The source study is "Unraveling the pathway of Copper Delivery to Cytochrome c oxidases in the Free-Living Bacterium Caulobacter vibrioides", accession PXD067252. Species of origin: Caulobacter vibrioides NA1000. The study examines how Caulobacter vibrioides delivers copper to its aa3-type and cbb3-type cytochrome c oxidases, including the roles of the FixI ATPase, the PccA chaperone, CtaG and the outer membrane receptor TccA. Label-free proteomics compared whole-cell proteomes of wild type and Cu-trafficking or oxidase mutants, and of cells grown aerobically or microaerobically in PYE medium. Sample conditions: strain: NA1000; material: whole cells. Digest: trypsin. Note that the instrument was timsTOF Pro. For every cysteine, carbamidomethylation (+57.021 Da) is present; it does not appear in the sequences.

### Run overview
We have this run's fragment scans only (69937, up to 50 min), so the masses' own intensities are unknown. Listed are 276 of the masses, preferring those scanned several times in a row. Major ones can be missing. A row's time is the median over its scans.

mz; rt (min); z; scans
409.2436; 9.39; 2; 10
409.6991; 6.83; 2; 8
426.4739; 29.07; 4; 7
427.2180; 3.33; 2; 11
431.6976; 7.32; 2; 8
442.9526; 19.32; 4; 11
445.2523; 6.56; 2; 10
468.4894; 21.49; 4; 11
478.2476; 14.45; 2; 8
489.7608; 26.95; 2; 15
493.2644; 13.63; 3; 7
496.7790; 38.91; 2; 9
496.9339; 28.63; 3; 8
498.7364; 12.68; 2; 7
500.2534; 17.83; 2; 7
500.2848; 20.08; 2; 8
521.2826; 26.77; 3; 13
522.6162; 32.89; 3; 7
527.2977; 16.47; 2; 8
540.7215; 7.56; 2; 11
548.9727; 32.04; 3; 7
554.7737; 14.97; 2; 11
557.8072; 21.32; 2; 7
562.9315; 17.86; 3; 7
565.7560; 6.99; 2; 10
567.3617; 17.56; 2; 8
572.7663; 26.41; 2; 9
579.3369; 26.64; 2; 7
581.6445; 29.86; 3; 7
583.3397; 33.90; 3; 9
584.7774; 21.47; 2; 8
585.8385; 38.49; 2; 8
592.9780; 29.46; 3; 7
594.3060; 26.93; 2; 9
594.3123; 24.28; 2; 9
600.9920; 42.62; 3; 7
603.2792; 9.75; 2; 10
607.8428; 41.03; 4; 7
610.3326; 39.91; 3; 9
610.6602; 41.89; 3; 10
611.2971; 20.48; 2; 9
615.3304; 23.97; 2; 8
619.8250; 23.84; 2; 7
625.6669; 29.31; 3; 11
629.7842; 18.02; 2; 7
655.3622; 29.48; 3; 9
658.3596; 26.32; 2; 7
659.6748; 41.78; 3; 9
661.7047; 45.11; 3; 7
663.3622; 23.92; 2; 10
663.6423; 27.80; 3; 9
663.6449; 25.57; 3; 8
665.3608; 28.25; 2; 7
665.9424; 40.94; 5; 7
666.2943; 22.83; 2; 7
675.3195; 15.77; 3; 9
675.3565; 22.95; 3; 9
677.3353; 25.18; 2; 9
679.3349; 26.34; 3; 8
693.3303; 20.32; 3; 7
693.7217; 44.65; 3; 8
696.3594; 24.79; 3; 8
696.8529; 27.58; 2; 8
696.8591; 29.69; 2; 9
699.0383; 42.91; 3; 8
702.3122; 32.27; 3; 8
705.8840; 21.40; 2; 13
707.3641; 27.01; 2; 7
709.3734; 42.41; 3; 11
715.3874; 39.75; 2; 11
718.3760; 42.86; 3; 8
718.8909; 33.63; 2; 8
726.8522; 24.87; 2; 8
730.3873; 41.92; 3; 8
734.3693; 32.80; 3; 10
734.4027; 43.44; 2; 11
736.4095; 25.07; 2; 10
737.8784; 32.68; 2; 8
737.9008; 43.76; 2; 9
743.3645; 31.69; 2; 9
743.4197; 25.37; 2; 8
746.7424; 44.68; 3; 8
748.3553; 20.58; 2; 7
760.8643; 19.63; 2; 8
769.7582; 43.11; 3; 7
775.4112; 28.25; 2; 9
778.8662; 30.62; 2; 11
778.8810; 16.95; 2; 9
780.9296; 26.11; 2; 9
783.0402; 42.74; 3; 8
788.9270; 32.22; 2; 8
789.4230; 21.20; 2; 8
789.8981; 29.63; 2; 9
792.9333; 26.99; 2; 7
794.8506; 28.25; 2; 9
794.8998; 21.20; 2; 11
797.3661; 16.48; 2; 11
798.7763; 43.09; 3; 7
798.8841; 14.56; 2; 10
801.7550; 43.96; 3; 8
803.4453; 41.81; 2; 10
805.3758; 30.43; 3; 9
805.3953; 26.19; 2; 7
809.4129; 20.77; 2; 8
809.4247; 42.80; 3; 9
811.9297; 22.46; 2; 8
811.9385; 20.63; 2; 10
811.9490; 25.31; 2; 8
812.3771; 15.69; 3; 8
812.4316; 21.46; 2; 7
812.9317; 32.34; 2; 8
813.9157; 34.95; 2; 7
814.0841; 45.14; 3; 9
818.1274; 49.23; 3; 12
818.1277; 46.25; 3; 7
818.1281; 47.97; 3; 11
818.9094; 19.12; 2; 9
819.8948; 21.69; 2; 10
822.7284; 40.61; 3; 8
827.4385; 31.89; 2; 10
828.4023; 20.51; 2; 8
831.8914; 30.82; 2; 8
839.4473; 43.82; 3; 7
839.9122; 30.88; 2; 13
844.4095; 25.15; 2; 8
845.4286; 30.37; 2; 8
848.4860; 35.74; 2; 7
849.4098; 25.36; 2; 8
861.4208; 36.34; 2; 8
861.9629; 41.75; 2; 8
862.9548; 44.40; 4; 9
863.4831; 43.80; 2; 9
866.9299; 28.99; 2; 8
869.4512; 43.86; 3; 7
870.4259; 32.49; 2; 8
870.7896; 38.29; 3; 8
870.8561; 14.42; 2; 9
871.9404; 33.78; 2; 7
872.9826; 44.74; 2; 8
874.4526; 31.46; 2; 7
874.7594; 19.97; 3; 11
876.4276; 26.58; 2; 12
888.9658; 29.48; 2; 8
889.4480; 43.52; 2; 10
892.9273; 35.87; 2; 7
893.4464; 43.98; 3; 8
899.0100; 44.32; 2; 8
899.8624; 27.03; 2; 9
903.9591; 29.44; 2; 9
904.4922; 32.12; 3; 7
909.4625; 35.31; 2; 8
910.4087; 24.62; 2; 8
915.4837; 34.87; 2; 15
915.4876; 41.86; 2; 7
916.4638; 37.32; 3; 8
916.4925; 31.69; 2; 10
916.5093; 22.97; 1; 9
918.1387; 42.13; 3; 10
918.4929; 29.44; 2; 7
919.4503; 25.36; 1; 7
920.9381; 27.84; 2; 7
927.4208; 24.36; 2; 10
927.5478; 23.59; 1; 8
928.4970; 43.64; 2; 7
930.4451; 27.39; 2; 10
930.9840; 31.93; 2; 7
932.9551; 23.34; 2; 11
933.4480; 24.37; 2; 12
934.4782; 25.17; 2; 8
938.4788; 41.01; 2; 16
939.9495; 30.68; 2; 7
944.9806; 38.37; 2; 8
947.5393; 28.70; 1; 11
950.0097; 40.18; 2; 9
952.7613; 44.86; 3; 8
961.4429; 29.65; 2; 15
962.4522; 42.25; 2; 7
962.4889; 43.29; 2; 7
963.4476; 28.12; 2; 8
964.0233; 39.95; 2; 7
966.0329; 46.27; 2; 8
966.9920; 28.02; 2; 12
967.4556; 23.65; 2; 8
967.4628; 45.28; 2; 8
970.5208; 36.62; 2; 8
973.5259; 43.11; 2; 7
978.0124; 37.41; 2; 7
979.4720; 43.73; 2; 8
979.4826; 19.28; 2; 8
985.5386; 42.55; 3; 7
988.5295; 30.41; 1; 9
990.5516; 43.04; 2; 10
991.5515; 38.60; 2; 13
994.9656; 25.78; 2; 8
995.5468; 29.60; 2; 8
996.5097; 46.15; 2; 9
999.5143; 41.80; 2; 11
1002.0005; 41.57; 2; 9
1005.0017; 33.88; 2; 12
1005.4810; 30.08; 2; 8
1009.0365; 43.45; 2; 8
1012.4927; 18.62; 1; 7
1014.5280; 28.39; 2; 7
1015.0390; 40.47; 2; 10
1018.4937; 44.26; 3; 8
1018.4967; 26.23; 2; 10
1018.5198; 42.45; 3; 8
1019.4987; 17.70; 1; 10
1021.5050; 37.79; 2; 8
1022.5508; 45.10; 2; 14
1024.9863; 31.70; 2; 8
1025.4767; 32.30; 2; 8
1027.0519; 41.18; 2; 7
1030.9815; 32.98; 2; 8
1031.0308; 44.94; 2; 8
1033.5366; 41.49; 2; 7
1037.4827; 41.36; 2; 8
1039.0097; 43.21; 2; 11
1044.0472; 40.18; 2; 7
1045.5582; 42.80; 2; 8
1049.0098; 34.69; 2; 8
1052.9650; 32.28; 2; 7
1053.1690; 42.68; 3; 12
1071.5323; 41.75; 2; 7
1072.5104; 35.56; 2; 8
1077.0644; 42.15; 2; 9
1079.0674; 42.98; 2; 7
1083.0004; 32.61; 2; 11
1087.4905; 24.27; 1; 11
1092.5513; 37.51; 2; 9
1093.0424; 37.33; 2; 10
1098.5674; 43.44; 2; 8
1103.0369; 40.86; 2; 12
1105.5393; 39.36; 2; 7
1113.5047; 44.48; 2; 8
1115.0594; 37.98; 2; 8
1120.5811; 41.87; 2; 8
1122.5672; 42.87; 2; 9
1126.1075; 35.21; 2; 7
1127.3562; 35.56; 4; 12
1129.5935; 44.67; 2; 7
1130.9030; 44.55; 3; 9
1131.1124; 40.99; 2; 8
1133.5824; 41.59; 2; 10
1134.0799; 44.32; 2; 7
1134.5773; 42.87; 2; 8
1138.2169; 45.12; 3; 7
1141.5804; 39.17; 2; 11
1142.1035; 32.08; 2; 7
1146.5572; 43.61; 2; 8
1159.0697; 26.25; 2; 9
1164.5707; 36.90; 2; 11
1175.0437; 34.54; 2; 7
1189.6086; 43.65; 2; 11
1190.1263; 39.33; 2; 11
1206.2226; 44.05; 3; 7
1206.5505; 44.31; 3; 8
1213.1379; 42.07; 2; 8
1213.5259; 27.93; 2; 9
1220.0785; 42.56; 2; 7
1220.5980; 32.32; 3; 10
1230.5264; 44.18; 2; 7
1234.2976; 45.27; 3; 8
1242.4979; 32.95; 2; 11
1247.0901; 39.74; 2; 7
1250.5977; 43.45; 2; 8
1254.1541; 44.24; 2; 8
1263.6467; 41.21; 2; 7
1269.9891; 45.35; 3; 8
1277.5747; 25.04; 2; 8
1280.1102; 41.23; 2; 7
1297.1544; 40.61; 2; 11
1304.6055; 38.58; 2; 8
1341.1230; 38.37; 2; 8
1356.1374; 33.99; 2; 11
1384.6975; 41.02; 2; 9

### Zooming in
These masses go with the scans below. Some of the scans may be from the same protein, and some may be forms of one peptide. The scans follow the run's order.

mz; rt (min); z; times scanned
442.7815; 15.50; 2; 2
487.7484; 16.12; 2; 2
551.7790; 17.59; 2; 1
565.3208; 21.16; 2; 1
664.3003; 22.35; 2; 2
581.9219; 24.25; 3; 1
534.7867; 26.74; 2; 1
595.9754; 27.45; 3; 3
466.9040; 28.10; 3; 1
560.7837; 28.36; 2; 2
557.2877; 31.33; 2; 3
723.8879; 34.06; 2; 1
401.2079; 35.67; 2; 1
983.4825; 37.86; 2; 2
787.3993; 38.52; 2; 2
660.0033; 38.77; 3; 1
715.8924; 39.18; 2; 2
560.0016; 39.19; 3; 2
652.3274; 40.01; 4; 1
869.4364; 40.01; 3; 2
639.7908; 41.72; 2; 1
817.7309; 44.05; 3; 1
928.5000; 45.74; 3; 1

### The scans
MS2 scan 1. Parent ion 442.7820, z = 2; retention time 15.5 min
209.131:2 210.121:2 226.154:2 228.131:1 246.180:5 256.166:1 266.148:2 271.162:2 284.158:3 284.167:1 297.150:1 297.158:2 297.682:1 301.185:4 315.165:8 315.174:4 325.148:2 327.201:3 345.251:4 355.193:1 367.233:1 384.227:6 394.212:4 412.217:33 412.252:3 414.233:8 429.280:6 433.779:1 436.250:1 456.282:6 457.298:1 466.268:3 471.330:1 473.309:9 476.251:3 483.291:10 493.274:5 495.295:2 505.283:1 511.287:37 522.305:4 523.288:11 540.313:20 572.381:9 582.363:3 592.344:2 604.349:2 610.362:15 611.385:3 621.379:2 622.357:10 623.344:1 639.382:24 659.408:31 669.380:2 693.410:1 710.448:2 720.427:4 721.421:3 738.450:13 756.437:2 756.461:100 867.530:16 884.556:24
Best candidate: KPSVQVVK, 99%
Source protein: Probable cytosol aminopeptidase (pepA, Q9A7M9)
What each peak is: 209.131 (b(2)-NH3) | 226.154 (b(2)) | 246.180 (y(2)) | 266.148 (internal PSV-H2O) | 284.158 (internal PSV) | 315.165 (internal SVQ) | 327.201 (internal VQV) | 345.251 (y(3)) | 412.217 (internal PSVQ) | 412.252 (b(4)) | 414.233 (internal SVQV) | 433.779 (precursor-H2O^2) | 456.282 (y(4)-NH3) | 473.309 (y(4)) | 511.287 (internal PSVQV) | 522.305 (b(5)-H2O) | 523.288 (b(5)-NH3) | 540.313 (b(5)) | 572.381 (y(5)) | 611.385 (a(6)) | 622.357 (b(6)-NH3) | 639.382 (b(6)) | 659.408 (y(6)) | 721.421 (b(7)-NH3) | 738.450 (b(7)) | 756.461 (y(7)) | 884.556 (precursor)

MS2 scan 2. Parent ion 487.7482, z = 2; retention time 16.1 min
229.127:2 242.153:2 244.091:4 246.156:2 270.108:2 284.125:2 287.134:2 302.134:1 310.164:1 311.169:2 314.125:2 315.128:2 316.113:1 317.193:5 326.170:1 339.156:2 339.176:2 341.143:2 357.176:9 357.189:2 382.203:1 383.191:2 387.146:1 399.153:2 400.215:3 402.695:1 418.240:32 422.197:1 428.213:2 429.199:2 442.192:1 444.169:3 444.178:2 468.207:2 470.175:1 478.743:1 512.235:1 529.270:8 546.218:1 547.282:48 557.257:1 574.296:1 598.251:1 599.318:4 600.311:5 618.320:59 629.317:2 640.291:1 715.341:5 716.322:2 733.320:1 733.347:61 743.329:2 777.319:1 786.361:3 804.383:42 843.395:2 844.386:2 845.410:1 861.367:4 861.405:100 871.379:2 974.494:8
Best candidate: LGADAETAAR, 99%
Source protein: Probable cytosol aminopeptidase (pepA, Q9A7M9)
What each peak is: 229.127 (y(2)-NH3) | 242.153 (b(3)) | 244.091 (internal GAD) | 246.156 (y(2)) | 284.125 (internal AET-H2O) | 302.134 (internal AET) | 315.128 (internal GADA) | 316.113 (internal DAE) | 317.193 (y(3)) | 357.176 (b(4)) | 400.215 (a(5)) | 402.695 (y(8)^2) | 418.240 (y(4)) | 422.197 (y(9)-H2O^2) | 428.213 (b(5)) | 478.743 (precursor-H2O^2) | 529.270 (y(5)-H2O) | 547.282 (y(5)) | 557.257 (b(6)) | 600.311 (y(6)-H2O) | 618.320 (y(6)) | 640.291 (b(7)-H2O) | 715.341 (y(7)-H2O) | 716.322 (y(7)-NH3) | 733.347 (y(7)) | 804.383 (y(8)) | 843.395 (y(9)-H2O) | 861.405 (y(9)) | 974.494 (precursor)

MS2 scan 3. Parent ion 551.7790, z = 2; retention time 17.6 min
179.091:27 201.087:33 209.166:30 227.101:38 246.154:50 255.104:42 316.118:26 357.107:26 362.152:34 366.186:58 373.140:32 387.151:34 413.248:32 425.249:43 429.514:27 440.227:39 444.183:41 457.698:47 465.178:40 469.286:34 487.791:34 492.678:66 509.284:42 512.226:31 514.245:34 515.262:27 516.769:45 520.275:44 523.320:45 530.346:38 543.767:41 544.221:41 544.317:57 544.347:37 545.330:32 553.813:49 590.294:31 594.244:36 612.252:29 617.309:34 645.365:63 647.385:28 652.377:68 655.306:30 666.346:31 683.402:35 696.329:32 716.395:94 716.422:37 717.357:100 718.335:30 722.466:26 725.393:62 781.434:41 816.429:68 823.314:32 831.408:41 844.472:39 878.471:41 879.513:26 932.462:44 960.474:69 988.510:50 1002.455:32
Best candidate: AAN(+0.98)EATGGALAR, 80%
Source protein: Probable cytosol aminopeptidase (pepA, Q9A7M9), if the peptide is right
What each peak is: 246.154 (y(2)) | 387.151 (b(4)) | 413.248 (y(4)-NH3) | 544.317 (y(6)) | 645.365 (y(7)) | 716.395 (y(8)) | 960.474 (y(10))

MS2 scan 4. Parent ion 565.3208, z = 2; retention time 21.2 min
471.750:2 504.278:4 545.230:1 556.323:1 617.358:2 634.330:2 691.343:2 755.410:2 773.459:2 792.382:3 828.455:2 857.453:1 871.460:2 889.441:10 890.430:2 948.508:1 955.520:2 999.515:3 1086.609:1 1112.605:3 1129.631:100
Best candidate: LGADRIETVR, 90%
Source protein: Two-component response regulator (CCNA_02854, A0A0H3CBM5)
What each peak is: 471.750 (y(8)-NH3^2) | 504.278 (y(4)) | 556.323 (precursor-H2O^2) | 617.358 (y(5)) | 755.410 (b(7)) | 773.459 (y(6)) | 871.460 (y(7)-NH3) | 955.520 (b(9)) | 999.515 (y(9)-NH3) | 1129.631 (precursor)

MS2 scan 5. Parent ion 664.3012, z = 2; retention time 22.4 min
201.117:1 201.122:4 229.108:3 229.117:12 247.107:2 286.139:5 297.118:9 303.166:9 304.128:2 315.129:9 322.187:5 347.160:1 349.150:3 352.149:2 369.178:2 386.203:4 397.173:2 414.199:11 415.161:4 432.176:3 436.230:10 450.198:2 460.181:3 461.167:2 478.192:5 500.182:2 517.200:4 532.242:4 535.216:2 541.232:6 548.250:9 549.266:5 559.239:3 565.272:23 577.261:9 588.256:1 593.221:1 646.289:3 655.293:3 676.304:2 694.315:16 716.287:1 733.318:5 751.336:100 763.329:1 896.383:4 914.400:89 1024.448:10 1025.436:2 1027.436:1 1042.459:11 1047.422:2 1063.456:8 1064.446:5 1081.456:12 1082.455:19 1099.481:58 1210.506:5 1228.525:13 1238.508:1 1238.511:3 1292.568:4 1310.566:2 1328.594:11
Best candidate: VEGM(+15.99)TIDDFER, 80%
Source protein: Strawberry notch helicase C domain-containing protein (B7Z12_21775, A0A258CPR6), if the peptide is right
What each peak is: 201.122 (a(2)) | 229.117 (b(2)) | 286.139 (b(3)) | 369.178 (b(4)-CH4SO) | 415.161 (b(4)-H2O) | 541.232 (y(9)-H2O^2) | 548.250 (y(4)-H2O) | 655.293 (precursor-H2O^2) | 1024.448 (b(9)) | 1025.436 (y(8)-NH3) | 1042.459 (y(8)) | 1081.456 (y(9)-H2O) | 1082.455 (y(9)-NH3) | 1099.481 (y(9)) | 1210.506 (y(10)-H2O) | 1228.525 (y(10))

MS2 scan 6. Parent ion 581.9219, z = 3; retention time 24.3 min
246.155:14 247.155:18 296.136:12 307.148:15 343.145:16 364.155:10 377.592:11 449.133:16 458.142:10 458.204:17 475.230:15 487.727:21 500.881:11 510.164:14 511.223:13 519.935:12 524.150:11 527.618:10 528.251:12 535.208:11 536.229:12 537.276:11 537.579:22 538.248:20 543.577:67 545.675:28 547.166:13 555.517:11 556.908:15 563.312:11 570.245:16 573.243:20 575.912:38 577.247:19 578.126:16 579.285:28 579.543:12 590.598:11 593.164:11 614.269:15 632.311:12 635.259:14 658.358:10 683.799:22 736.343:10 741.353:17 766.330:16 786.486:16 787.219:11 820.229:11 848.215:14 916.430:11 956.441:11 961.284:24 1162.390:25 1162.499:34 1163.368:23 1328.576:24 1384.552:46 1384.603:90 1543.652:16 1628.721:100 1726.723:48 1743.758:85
Best candidate: no confident match

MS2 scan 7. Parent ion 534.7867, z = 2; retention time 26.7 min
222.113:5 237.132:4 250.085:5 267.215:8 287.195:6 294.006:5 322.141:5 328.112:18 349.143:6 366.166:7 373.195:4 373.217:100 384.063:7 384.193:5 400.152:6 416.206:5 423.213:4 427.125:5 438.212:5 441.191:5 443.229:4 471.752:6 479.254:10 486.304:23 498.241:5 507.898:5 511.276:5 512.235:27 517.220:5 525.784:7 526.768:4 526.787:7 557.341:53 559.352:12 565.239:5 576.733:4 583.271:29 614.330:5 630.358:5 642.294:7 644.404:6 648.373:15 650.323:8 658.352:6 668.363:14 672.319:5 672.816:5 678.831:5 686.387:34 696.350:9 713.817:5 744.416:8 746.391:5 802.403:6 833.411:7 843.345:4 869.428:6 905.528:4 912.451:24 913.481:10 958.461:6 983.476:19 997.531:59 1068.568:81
Best candidate: ALT(-18.01)DEAIPTR, 60% or ALTD(-18.01)EAIPTR, 25%
The peaks do not settle the modification site.
Source protein: Lysine--tRNA ligase (lysS, B8GXH3)
What each peak is (first sequence): 328.112 (internal T(-18.01)DE) | 373.217 (y(3)) | 486.304 (y(4)) | 512.235 (b(5)) | 525.784 (precursor-H2O^2) | 557.341 (y(5)) | 583.271 (b(6)) | 668.363 (a(7)) | 686.387 (y(6)) | 696.350 (b(7)) | 997.531 (y(9)) | 1068.568 (precursor)

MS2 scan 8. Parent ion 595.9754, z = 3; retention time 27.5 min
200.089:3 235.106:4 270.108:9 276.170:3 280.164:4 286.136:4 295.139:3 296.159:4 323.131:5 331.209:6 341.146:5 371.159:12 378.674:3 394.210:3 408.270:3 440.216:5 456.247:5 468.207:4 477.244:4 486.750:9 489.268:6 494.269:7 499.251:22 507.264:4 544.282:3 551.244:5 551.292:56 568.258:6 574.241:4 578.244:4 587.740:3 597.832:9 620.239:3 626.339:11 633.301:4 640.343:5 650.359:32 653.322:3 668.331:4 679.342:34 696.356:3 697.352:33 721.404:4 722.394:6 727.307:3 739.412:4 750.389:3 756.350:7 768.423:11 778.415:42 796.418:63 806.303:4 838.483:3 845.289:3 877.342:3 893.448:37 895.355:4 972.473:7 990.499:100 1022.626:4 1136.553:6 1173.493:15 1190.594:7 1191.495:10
Best candidate: KPSADPTVPDGAVGYGVR, 99%
Source protein: Probable cytosol aminopeptidase (pepA, Q9A7M9)
What each peak is: 270.108 (internal PDG) | 296.159 (b(3)-NH3) | 331.209 (y(3)) | 341.146 (internal PDGA) | 440.216 (internal PDGAV) | 468.207 (internal PSADP) | 477.244 (y(4)-NH3) | 486.750 (y(10)-H2O^2) | 494.269 (y(4)) | 499.251 (b(5)) | 551.292 (y(5)) | 650.359 (y(6)) | 679.342 (b(7)-H2O) | 697.352 (b(7)) | 721.404 (y(7)) | 768.423 (a(8)) | 778.415 (y(8)) | 796.418 (b(8)) | 893.448 (y(9)) | 972.473 (y(10)-H2O) | 990.499 (y(10)) | 1136.553 (b(12))

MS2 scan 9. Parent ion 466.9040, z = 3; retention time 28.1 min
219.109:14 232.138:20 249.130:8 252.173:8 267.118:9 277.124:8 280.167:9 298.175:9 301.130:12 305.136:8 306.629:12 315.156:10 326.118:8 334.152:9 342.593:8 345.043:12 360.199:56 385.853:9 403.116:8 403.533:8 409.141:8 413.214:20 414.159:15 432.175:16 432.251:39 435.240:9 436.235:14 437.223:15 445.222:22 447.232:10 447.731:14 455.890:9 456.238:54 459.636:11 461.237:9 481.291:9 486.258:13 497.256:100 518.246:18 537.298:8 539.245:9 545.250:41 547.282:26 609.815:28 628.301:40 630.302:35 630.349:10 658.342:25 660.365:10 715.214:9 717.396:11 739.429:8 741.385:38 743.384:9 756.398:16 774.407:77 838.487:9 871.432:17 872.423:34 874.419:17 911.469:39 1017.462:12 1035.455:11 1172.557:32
Best candidate: LLHYMIMHQGR, 90%
Source protein: Two-component response regulator (CCNA_02854, A0A0H3CBM5)
What each peak is: 232.138 (y(2)) | 249.130 (y(4)^2) | 360.199 (y(3)) | 461.237 (precursor-NH3^3) | 497.256 (y(4)) | 518.246 (y(8)^2) | 628.301 (y(5)) | 658.342 (b(5)) | 741.385 (y(6)) | 872.423 (y(7)) | 1172.557 (y(9))

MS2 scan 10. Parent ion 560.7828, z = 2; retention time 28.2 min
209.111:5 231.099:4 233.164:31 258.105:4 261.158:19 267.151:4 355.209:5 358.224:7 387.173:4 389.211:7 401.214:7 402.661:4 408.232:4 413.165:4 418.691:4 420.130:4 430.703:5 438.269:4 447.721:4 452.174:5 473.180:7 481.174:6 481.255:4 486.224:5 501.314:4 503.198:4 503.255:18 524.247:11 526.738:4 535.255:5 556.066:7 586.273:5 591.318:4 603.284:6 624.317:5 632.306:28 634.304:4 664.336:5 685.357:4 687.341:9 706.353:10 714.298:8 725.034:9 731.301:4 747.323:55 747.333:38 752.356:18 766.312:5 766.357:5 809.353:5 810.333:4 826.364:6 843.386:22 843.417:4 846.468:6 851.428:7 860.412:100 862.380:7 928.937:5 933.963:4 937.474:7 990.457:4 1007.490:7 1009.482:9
Best candidate: LFLDENNQK, 99%
Source protein: Lysine--tRNA ligase (lysS, B8GXH3)
What each peak is: 233.164 (a(2)) | 261.158 (b(2)) | 389.211 (y(3)) | 430.703 (y(7)^2) | 486.224 (y(4)-NH3) | 503.255 (y(4)) | 632.306 (y(5)) | 747.323 (y(6)) | 843.386 (y(7)-NH3) | 860.412 (y(7)) | 990.457 (y(8)-NH3) | 1007.490 (y(8))

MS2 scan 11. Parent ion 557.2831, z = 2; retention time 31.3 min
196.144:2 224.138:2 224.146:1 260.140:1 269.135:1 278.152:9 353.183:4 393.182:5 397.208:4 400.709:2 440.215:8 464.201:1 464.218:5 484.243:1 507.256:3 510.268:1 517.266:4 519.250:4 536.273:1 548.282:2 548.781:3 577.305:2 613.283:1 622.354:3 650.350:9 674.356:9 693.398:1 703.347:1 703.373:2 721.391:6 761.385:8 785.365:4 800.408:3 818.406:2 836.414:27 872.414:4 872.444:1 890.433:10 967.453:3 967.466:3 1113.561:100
Best candidate: unknown

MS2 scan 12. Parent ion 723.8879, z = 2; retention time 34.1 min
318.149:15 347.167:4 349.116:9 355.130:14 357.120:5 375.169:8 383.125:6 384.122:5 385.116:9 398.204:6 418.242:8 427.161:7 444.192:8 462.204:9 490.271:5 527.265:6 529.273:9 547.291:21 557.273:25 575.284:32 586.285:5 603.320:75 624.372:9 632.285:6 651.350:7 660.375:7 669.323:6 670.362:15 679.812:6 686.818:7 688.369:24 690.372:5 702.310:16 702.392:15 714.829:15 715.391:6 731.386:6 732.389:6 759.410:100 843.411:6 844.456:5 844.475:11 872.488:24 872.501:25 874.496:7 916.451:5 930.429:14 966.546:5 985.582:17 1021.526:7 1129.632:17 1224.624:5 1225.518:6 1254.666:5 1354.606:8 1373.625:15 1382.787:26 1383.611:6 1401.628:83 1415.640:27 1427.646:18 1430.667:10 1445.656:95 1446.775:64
Best candidate: LGM(+15.99)GSLLGVGQGSVR, 99%
Source protein: Probable cytosol aminopeptidase (pepA, Q9A7M9)
What each peak is: 318.149 (b(3)) | 349.116 (internal GM(+15.99)GS) | 375.169 (b(4)) | 398.204 (b(5)-CH4SO) | 418.242 (y(4)) | 444.192 (b(5)-H2O) | 462.204 (b(5)) | 529.273 (y(5)-NH3) | 547.291 (a(6)) | 557.273 (b(6)-H2O) | 575.284 (b(6)) | 586.285 (y(6)-NH3) | 603.320 (y(6)) | 624.372 (b(7)-CH4SO) | 660.375 (a(7)) | 670.362 (b(7)-H2O) | 688.369 (b(7)) | 702.392 (y(7)) | 715.391 (precursor-NH3^2) | 759.410 (y(8)) | 844.456 (b(9)) | 872.501 (y(9)) | 985.582 (y(10)) | 1129.632 (y(12)) | 1254.666 (b(14)-H2O) | 1446.775 (precursor)

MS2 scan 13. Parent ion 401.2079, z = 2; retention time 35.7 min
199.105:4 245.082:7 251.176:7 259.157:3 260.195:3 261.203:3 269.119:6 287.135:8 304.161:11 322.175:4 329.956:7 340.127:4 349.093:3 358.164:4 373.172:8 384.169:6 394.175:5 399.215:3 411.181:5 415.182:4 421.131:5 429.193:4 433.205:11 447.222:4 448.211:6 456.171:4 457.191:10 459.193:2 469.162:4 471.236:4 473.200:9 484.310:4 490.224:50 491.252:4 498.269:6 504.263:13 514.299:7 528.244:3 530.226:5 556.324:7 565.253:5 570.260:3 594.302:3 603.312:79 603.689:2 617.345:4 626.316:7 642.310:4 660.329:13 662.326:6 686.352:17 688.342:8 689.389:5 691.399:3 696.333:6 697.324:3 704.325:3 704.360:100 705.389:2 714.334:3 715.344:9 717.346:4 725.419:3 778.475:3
Best candidate: PTLGEER, 99%
Source protein: Lysine--tRNA ligase (lysS, B8GXH3)
What each peak is: 199.105 (b(2)) | 287.135 (y(2)-NH3) | 304.161 (y(2)) | 433.205 (y(3)) | 473.200 (y(4)-NH3) | 490.224 (y(4)) | 603.312 (y(5)) | 686.352 (y(6)-H2O) | 704.360 (y(6))

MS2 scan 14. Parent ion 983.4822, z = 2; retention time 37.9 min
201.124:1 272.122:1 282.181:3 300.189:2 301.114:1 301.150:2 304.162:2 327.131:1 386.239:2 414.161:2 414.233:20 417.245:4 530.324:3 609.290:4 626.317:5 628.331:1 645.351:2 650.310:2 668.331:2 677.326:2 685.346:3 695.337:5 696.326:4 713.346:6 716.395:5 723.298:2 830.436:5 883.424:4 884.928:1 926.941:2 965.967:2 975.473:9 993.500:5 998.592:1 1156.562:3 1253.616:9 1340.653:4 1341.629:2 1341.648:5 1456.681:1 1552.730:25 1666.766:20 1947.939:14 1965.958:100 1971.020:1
Best candidate: LSVNPDSPYYNADLLER, 99%
Source protein: Glutathione peroxidase (CCNA_02273, A0A0H3CBN3)
What each peak is: 201.124 (b(2)) | 282.181 (b(3)-H2O) | 300.189 (b(3)) | 301.114 (internal NAD) | 301.150 (internal SVN) | 304.162 (y(2)) | 327.131 (internal YY) | 386.239 (a(4)) | 414.161 (internal NPDS) | 414.233 (b(4)) | 417.245 (y(3)) | 530.324 (y(4)) | 609.290 (b(6)-NH3) | 626.317 (b(6)) | 628.331 (y(5)-NH3) | 645.351 (y(5)) | 695.337 (b(7)-H2O) | 696.326 (b(7)-NH3) | 713.346 (b(7)) | 716.395 (y(6)) | 723.298 (internal PDSPYY) | 830.436 (y(7)) | 883.424 (y(15)^2) | 926.941 (y(16)^2) | 993.500 (y(8)) | 1156.562 (y(9)) | 1253.616 (y(10)) | 1340.653 (y(11)) | 1341.648 (y(11) isotope) | 1552.730 (y(13)) | 1666.766 (y(14)) | 1965.958 (precursor)

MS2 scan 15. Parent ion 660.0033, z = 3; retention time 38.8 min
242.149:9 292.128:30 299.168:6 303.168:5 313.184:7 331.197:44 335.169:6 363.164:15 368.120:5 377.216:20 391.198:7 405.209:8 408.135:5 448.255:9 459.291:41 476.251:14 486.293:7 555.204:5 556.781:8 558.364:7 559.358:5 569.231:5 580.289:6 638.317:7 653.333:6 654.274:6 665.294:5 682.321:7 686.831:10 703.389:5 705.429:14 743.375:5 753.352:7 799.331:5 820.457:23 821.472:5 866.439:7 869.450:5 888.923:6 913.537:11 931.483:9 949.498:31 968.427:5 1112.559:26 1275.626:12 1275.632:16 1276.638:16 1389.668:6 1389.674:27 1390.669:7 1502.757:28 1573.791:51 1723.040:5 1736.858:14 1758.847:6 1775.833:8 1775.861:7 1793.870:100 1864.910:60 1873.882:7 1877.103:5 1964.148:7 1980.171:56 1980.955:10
Best candidate: LAGYAINYYEDFVKPSK, 99%
Source protein: Lysine--tRNA ligase (lysS, B8GXH3)
What each peak is: 242.149 (b(3)) | 292.128 (internal AGY) | 313.184 (y(3)-H2O) | 331.197 (y(3)) | 363.164 (internal AGYA) | 377.216 (a(4)) | 391.198 (internal INY) | 405.209 (b(4)) | 448.255 (a(5)) | 459.291 (y(4)) | 476.251 (b(5)) | 555.204 (internal YEDF) | 556.781 (y(9)^2) | 558.364 (y(5)) | 638.317 (y(10)^2) | 686.831 (y(11)-NH3^2) | 705.429 (y(6)) | 743.375 (y(12)-NH3^2) | 820.457 (y(7)) | 866.439 (b(8)) | 888.923 (y(15)-NH3^2) | 931.483 (y(8)-H2O) | 949.498 (y(8)) | 1112.559 (y(9)) | 1275.626 (y(10)) | 1276.638 (y(10) isotope) | 1389.668 (y(11)) | 1390.669 (y(11) isotope) | 1502.757 (y(12)) | 1573.791 (y(13)) | 1736.858 (y(14)) | 1775.861 (y(15)-H2O) | 1793.870 (y(15)) | 1864.910 (y(16))

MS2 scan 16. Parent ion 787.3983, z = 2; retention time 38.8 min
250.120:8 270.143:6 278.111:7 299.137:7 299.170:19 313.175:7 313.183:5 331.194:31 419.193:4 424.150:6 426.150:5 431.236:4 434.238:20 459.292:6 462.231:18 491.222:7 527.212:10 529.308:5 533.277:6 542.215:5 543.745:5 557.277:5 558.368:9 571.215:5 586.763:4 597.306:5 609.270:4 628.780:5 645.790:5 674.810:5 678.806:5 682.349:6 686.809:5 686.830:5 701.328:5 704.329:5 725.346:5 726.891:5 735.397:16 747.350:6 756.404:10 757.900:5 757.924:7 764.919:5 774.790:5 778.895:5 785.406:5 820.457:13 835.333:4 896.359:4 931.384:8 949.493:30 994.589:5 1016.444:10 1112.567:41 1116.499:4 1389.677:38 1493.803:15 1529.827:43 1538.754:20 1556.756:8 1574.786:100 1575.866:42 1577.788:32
Relative to scan 15, the neutral mass is about 404.21 Da lighter. The peaks in common include scan 15's y(3), y(4), y(5), y(7), y(8), y(9) and y(11). Shifted by that mass: scan 15's b(8) to 462.231 (b(4) here).
Best candidate: AINYYEDFVKPSK, 99%
Source protein: Lysine--tRNA ligase (lysS, B8GXH3)
What each peak is: 299.170 (b(3)) | 313.183 (y(3)-H2O) | 331.194 (y(3)) | 434.238 (a(4)) | 459.292 (y(4)) | 462.231 (b(4)) | 558.368 (y(5)) | 686.830 (y(11)-NH3^2) | 778.895 (precursor-NH3^2) | 820.457 (y(7)) | 949.493 (y(8)) | 1016.444 (b(8)) | 1112.567 (y(9)) | 1389.677 (y(11))

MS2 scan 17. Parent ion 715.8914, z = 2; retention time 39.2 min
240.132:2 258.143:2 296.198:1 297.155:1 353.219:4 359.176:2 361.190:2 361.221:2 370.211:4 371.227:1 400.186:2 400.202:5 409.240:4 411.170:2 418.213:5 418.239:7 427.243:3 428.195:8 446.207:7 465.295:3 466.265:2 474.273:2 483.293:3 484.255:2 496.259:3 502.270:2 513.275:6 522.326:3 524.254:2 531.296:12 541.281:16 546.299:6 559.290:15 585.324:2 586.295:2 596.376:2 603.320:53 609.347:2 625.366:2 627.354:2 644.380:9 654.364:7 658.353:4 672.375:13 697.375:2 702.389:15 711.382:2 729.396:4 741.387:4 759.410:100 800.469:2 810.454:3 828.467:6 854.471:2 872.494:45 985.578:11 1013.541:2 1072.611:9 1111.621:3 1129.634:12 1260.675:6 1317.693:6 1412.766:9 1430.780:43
Against scan 12, this peptide measures about 15.99 Da lighter. The peaks in common include scan 12's y(4), y(6), y(7), y(8), y(9), y(10) and y(12). Shifted by that mass: that scan's b(4) to 359.176, b(5) to 446.207, b(6) to 559.290, b(7) to 672.375, b(9) to 828.467.
Best candidate: LGMGSLLGVGQGSVR, 99%
Source protein: Probable cytosol aminopeptidase (pepA, Q9A7M9)
What each peak is: 240.132 (internal GSL-H2O) | 258.143 (internal GSL) | 359.176 (b(4)) | 361.221 (y(3)) | 371.227 (internal GSLL) | 418.213 (a(5)) | 418.239 (y(4)) | 428.195 (b(5)-H2O) | 446.207 (b(5)) | 531.296 (a(6)) | 541.281 (b(6)-H2O) | 546.299 (y(5)) | 559.290 (b(6)) | 586.295 (y(6)-NH3) | 603.320 (y(6)) | 644.380 (a(7)) | 654.364 (b(7)-H2O) | 672.375 (b(7)) | 702.389 (y(7)) | 711.382 (b(8)-H2O) | 729.396 (b(8)) | 759.410 (y(8)) | 800.469 (a(9)) | 810.454 (b(9)-H2O) | 828.467 (b(9)) | 872.494 (y(9)) | 985.578 (y(10)) | 1013.541 (b(11)) | 1072.611 (y(11)) | 1111.621 (y(12)-H2O) | 1129.634 (y(12)) | 1260.675 (y(13)) | 1317.693 (y(14)) | 1430.780 (precursor)

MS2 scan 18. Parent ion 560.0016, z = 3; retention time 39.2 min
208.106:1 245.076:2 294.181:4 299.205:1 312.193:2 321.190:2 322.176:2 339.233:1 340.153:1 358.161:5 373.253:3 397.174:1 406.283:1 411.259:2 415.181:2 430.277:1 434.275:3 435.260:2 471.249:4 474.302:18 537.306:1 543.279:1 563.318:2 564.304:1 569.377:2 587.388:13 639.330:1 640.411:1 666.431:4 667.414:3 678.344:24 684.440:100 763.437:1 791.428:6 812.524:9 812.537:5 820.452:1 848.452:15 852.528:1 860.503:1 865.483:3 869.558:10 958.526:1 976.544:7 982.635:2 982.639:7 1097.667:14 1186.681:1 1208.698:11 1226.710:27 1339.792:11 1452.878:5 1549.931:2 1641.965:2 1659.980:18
Best candidate: QPLIEDLGKPLTVVR, 99%
Source protein: Lysine--tRNA ligase (lysS, B8GXH3)
What each peak is: 208.106 (b(2)-H2O) | 245.076 (internal ED) | 294.181 (internal PLT-H2O) | 312.193 (internal PLT) | 321.190 (b(3)-H2O) | 322.176 (b(3)-NH3) | 358.161 (internal IED) | 373.253 (y(3)) | 411.259 (internal PLTV) | 415.181 (internal EDLG) | 434.275 (b(4)-H2O) | 435.260 (b(4)-NH3) | 474.302 (y(4)) | 537.306 (b(10)-H2O^2) | 563.318 (b(5)-H2O) | 564.304 (b(5)-NH3) | 569.377 (y(5)-H2O) | 587.388 (y(5)) | 666.431 (y(6)-H2O) | 667.414 (y(6)-NH3) | 678.344 (b(6)-H2O) | 684.440 (y(6)) | 791.428 (b(7)-H2O) | 812.537 (y(7)) | 848.452 (b(8)-H2O) | 852.528 (y(8)-NH3) | 869.558 (y(8)) | 976.544 (b(9)-H2O) | 982.639 (y(9)) | 1097.667 (y(10)) | 1186.681 (b(11)-H2O) | 1208.698 (y(11)-H2O) | 1226.710 (y(11)) | 1339.792 (y(12)) | 1452.878 (y(13)) | 1549.931 (y(14))

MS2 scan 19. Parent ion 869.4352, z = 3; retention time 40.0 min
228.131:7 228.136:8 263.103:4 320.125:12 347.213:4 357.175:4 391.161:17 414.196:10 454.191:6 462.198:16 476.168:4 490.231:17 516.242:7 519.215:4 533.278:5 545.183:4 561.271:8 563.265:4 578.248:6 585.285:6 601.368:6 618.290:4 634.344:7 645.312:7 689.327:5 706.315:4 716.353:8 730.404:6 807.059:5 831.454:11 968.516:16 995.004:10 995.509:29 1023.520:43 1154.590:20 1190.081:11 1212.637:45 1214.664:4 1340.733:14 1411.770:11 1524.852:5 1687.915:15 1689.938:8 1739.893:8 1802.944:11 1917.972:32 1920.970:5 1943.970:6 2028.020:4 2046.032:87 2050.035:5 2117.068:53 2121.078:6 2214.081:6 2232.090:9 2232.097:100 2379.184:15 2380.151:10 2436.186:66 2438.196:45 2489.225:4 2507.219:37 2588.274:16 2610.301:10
Best candidate: VAGFDAGADDYLAKPFHTEELLAR, 99%
Source protein: Two-component response regulator (CCNA_02854, A0A0H3CBM5)
What each peak is: 228.136 (b(3)) | 263.103 (internal FD) | 320.125 (internal GFD) | 391.161 (internal AGFD) | 490.231 (b(5)) | 561.271 (b(6)) | 601.368 (y(5)) | 618.290 (b(7)) | 689.327 (b(8)) | 730.404 (y(6)) | 831.454 (y(7)) | 968.516 (y(8)) | 995.004 (y(17)^2) | 1023.520 (y(18)^2) | 1190.081 (y(21)^2) | 1212.637 (y(10)) | 1340.733 (y(11)) | 1411.770 (y(12)) | 1524.852 (y(13)) | 1687.915 (y(14)) | 1802.944 (y(15)) | 1917.972 (y(16)) | 2028.020 (y(18)-H2O) | 2046.032 (y(18)) | 2117.068 (y(19)) | 2214.081 (y(20)-H2O) | 2232.090 (y(20)) | 2379.184 (y(21)) | 2436.186 (y(22)) | 2489.225 (y(23)-H2O) | 2507.219 (y(23))
Probable second peptide in the scan: EAVGDLPVELAFEGHR/2 at m/z 869.94, with 357.175 (b(4)) | 585.285 (b(6)) | 645.312 (y(5)) | 1154.590 (y(10))

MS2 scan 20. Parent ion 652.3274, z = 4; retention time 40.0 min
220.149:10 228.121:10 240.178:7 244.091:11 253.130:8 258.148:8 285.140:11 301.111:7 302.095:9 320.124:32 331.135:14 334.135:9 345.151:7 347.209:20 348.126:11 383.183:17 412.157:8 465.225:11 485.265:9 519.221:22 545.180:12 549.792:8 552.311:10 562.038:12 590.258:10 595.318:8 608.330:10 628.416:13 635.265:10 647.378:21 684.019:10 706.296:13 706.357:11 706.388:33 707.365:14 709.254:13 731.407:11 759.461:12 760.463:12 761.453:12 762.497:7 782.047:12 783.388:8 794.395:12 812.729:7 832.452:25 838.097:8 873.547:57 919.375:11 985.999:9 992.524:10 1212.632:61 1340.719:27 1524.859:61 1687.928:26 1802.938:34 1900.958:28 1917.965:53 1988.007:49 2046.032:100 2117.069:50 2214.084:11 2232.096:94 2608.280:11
The same neutral mass as scan 19, in a different charge state and at about the same time. Shared peaks include scan 19's y(11), y(13), y(14), y(15), y(16), y(18), y(19) and y(20).
Best candidate: VAGFDAGADDYLAKPFHTEELLAR, 90%
Source protein: Two-component response regulator (CCNA_02854, A0A0H3CBM5)
What each peak is: 244.091 (internal DAG) | 320.124 (internal GFD) | 549.792 (y(9)-NH3^2) | 706.357 (y(19)^3) | 706.388 (y(12)^2) | 812.729 (y(22)^3) | 919.375 (b(10)) | 985.999 (y(17)-H2O^2) | 1212.632 (y(10)) | 1340.719 (y(11)) | 1524.859 (y(13)) | 1687.928 (y(14)) | 1802.938 (y(15)) | 1900.958 (y(16)-NH3) | 1917.965 (y(16)) | 2046.032 (y(18)) | 2117.069 (y(19)) | 2214.084 (y(20)-H2O) | 2232.096 (y(20))

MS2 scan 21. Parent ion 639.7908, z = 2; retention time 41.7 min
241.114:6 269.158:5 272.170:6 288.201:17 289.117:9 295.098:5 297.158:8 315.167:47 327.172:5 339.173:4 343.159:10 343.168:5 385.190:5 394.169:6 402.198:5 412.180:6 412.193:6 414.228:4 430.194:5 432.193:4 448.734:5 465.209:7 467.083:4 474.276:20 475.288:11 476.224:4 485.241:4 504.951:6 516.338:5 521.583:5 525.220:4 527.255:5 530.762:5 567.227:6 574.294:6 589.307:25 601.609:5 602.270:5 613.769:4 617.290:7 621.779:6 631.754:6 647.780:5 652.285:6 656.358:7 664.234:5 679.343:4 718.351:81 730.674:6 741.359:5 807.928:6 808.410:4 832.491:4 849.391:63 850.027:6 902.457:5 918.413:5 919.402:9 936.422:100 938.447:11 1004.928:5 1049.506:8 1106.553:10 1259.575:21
Best candidate: GN(+0.98)GLSMEDWLR, 95%
Source protein: Lysine--tRNA ligase (lysS, B8GXH3)
What each peak is: 288.201 (y(2)) | 315.167 (a(4)) | 343.159 (b(4)) | 402.198 (a(5)) | 412.180 (b(5)-H2O) | 430.194 (b(5)) | 474.276 (y(3)) | 589.307 (y(4)) | 602.270 (y(10)-H2O^2) | 718.351 (y(5)) | 849.391 (y(6)) | 918.413 (y(7)-H2O) | 919.402 (y(7)-NH3) | 936.422 (y(7)) | 1049.506 (y(8))

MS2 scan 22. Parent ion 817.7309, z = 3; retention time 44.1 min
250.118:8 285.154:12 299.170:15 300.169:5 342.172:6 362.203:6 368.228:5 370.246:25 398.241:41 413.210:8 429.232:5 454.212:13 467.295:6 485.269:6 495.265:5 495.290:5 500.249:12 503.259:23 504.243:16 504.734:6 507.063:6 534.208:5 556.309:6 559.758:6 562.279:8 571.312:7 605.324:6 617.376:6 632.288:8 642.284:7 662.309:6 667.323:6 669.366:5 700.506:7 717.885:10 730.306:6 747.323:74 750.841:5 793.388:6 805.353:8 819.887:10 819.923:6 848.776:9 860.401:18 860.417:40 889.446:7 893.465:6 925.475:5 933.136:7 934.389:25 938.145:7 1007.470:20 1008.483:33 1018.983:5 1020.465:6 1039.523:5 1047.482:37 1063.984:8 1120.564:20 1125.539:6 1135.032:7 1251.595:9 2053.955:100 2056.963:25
Relative to scan 10, the neutral mass is about 1330.62 Da heavier. Shared peaks include scan 10's y(4), y(6), y(7) and y(8).
Best candidate: ALGGVPPEGFNYELFLDENNQK, 99%
Source protein: Lysine--tRNA ligase (lysS, B8GXH3)
What each peak is: 299.170 (b(4)) | 370.246 (a(5)) | 398.241 (b(5)) | 467.295 (a(6)) | 495.290 (b(6)) | 503.259 (y(4)) | 504.243 (y(8)^2) | 632.288 (y(5)) | 642.284 (internal PPEGFN) | 730.306 (y(6)-NH3) | 747.323 (y(6)) | 860.417 (y(7)) | 925.475 (b(10)) | 1007.470 (y(8)) | 1018.983 (y(17)-NH3^2) | 1039.523 (b(11)) | 1120.564 (y(9)) | 1125.539 (y(20)-NH3^2) | 2053.955 (y(17))

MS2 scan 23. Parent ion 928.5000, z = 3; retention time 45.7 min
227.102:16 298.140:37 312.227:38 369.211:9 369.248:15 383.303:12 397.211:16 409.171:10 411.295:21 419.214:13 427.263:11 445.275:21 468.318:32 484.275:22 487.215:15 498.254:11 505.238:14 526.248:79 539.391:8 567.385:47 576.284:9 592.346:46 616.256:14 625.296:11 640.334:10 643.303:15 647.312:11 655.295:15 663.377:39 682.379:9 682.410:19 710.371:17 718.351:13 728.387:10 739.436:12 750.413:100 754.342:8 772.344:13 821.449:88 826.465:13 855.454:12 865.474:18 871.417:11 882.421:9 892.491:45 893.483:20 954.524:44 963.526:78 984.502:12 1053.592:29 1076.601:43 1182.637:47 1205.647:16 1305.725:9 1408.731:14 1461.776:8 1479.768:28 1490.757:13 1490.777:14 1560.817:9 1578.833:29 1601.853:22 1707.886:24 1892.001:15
Best candidate: VVLVGVDGSGAVEPEAVELAAASAFQAVK, 99%
Source protein: Probable cytosol aminopeptidase (pepA, Q9A7M9)
What each peak is: 227.102 (internal EP) | 298.140 (internal PEA) | 312.227 (b(3)) | 369.248 (internal VLVG) | 383.303 (a(4)) | 411.295 (b(4)) | 427.263 (y(4)-H2O) | 445.275 (y(4)) | 468.318 (b(5)) | 526.248 (internal PEAVE) | 539.391 (a(6)) | 567.385 (b(6)) | 592.346 (y(5)) | 663.377 (y(6)) | 682.410 (b(7)) | 739.436 (b(8)) | 750.413 (y(7)) | 821.449 (y(8)) | 826.465 (b(9)) | 865.474 (b(10)-H2O) | 892.491 (y(9)) | 954.524 (b(11)) | 963.526 (y(10)) | 1053.592 (b(12)) | 1076.601 (y(11)) | 1182.637 (b(13)) | 1205.647 (y(12)) | 1408.731 (b(15)) | 1479.768 (b(16)) | 1560.817 (b(17)-H2O) | 1578.833 (b(17)) | 1601.853 (y(16)) | 1707.886 (b(18)) | 1892.001 (b(20))

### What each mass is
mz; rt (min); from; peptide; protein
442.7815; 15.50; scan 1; KPSVQVVK; pepA
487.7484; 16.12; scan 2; LGADAETAAR; pepA
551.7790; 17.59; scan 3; AAN(+0.98)EATGGALAR (uncertain); pepA, if the peptide is right
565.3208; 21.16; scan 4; LGADRIETVR; Two-component response regulator (A0A0H3CBM5)
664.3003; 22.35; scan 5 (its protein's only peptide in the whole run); VEGM(+15.99)TIDDFER (uncertain); Strawberry notch helicase C domain-containing protein (A0A258CPR6), if the peptide is right (rests on one peptide)
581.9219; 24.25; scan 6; unlabelled; -
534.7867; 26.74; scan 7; ALT(-18.01)DEAIPTR (site uncertain); lysS
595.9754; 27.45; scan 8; KPSADPTVPDGAVGYGVR; pepA
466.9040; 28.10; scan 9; LLHYMIMHQGR; Two-component response regulator (A0A0H3CBM5)
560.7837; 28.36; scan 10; LFLDENNQK; lysS
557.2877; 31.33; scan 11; unlabelled; -
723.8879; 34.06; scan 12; LGM(+15.99)GSLLGVGQGSVR; pepA
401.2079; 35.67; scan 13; PTLGEER; lysS
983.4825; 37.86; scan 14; LSVNPDSPYYNADLLER; Glutathione peroxidase (A0A0H3CBN3)
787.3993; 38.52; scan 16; AINYYEDFVKPSK; lysS
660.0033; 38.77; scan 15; LAGYAINYYEDFVKPSK; lysS
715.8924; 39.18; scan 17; LGMGSLLGVGQGSVR; pepA
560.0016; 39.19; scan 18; QPLIEDLGKPLTVVR; lysS
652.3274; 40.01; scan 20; VAGFDAGADDYLAKPFHTEELLAR; Two-component response regulator (A0A0H3CBM5)
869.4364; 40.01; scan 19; VAGFDAGADDYLAKPFHTEELLAR; Two-component response regulator (A0A0H3CBM5)
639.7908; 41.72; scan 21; GN(+0.98)GLSMEDWLR; lysS
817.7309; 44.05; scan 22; ALGGVPPEGFNYELFLDENNQK; lysS
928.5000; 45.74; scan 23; VVLVGVDGSGAVEPEAVELAAASAFQAVK; pepA

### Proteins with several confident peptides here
- Scans 1, 2, 8, 12, 17 and 23: 5 peptides of Probable cytosol aminopeptidase (pepA, Q9A7M9). These scans cover residues 73-101, 112-121, 145-152, 219-233 and 464-481 of its 493 residues. Scan 3 may belong here too.
- Scans 4, 9, 19 and 20: 3 peptides of Two-component response regulator (CCNA_02854, A0A0H3CBM5). These scans cover residues 88-111, 157-167 and 201-210 of its 225 residues.
- Scans 7, 10, 13, 15, 16, 18, 21 and 22: 8 peptides of Lysine--tRNA ligase (lysS, B8GXH3). These scans cover residues 96-105, 127-141, 203-209, 299-320, 326-336 and 446-462 of its 552 residues.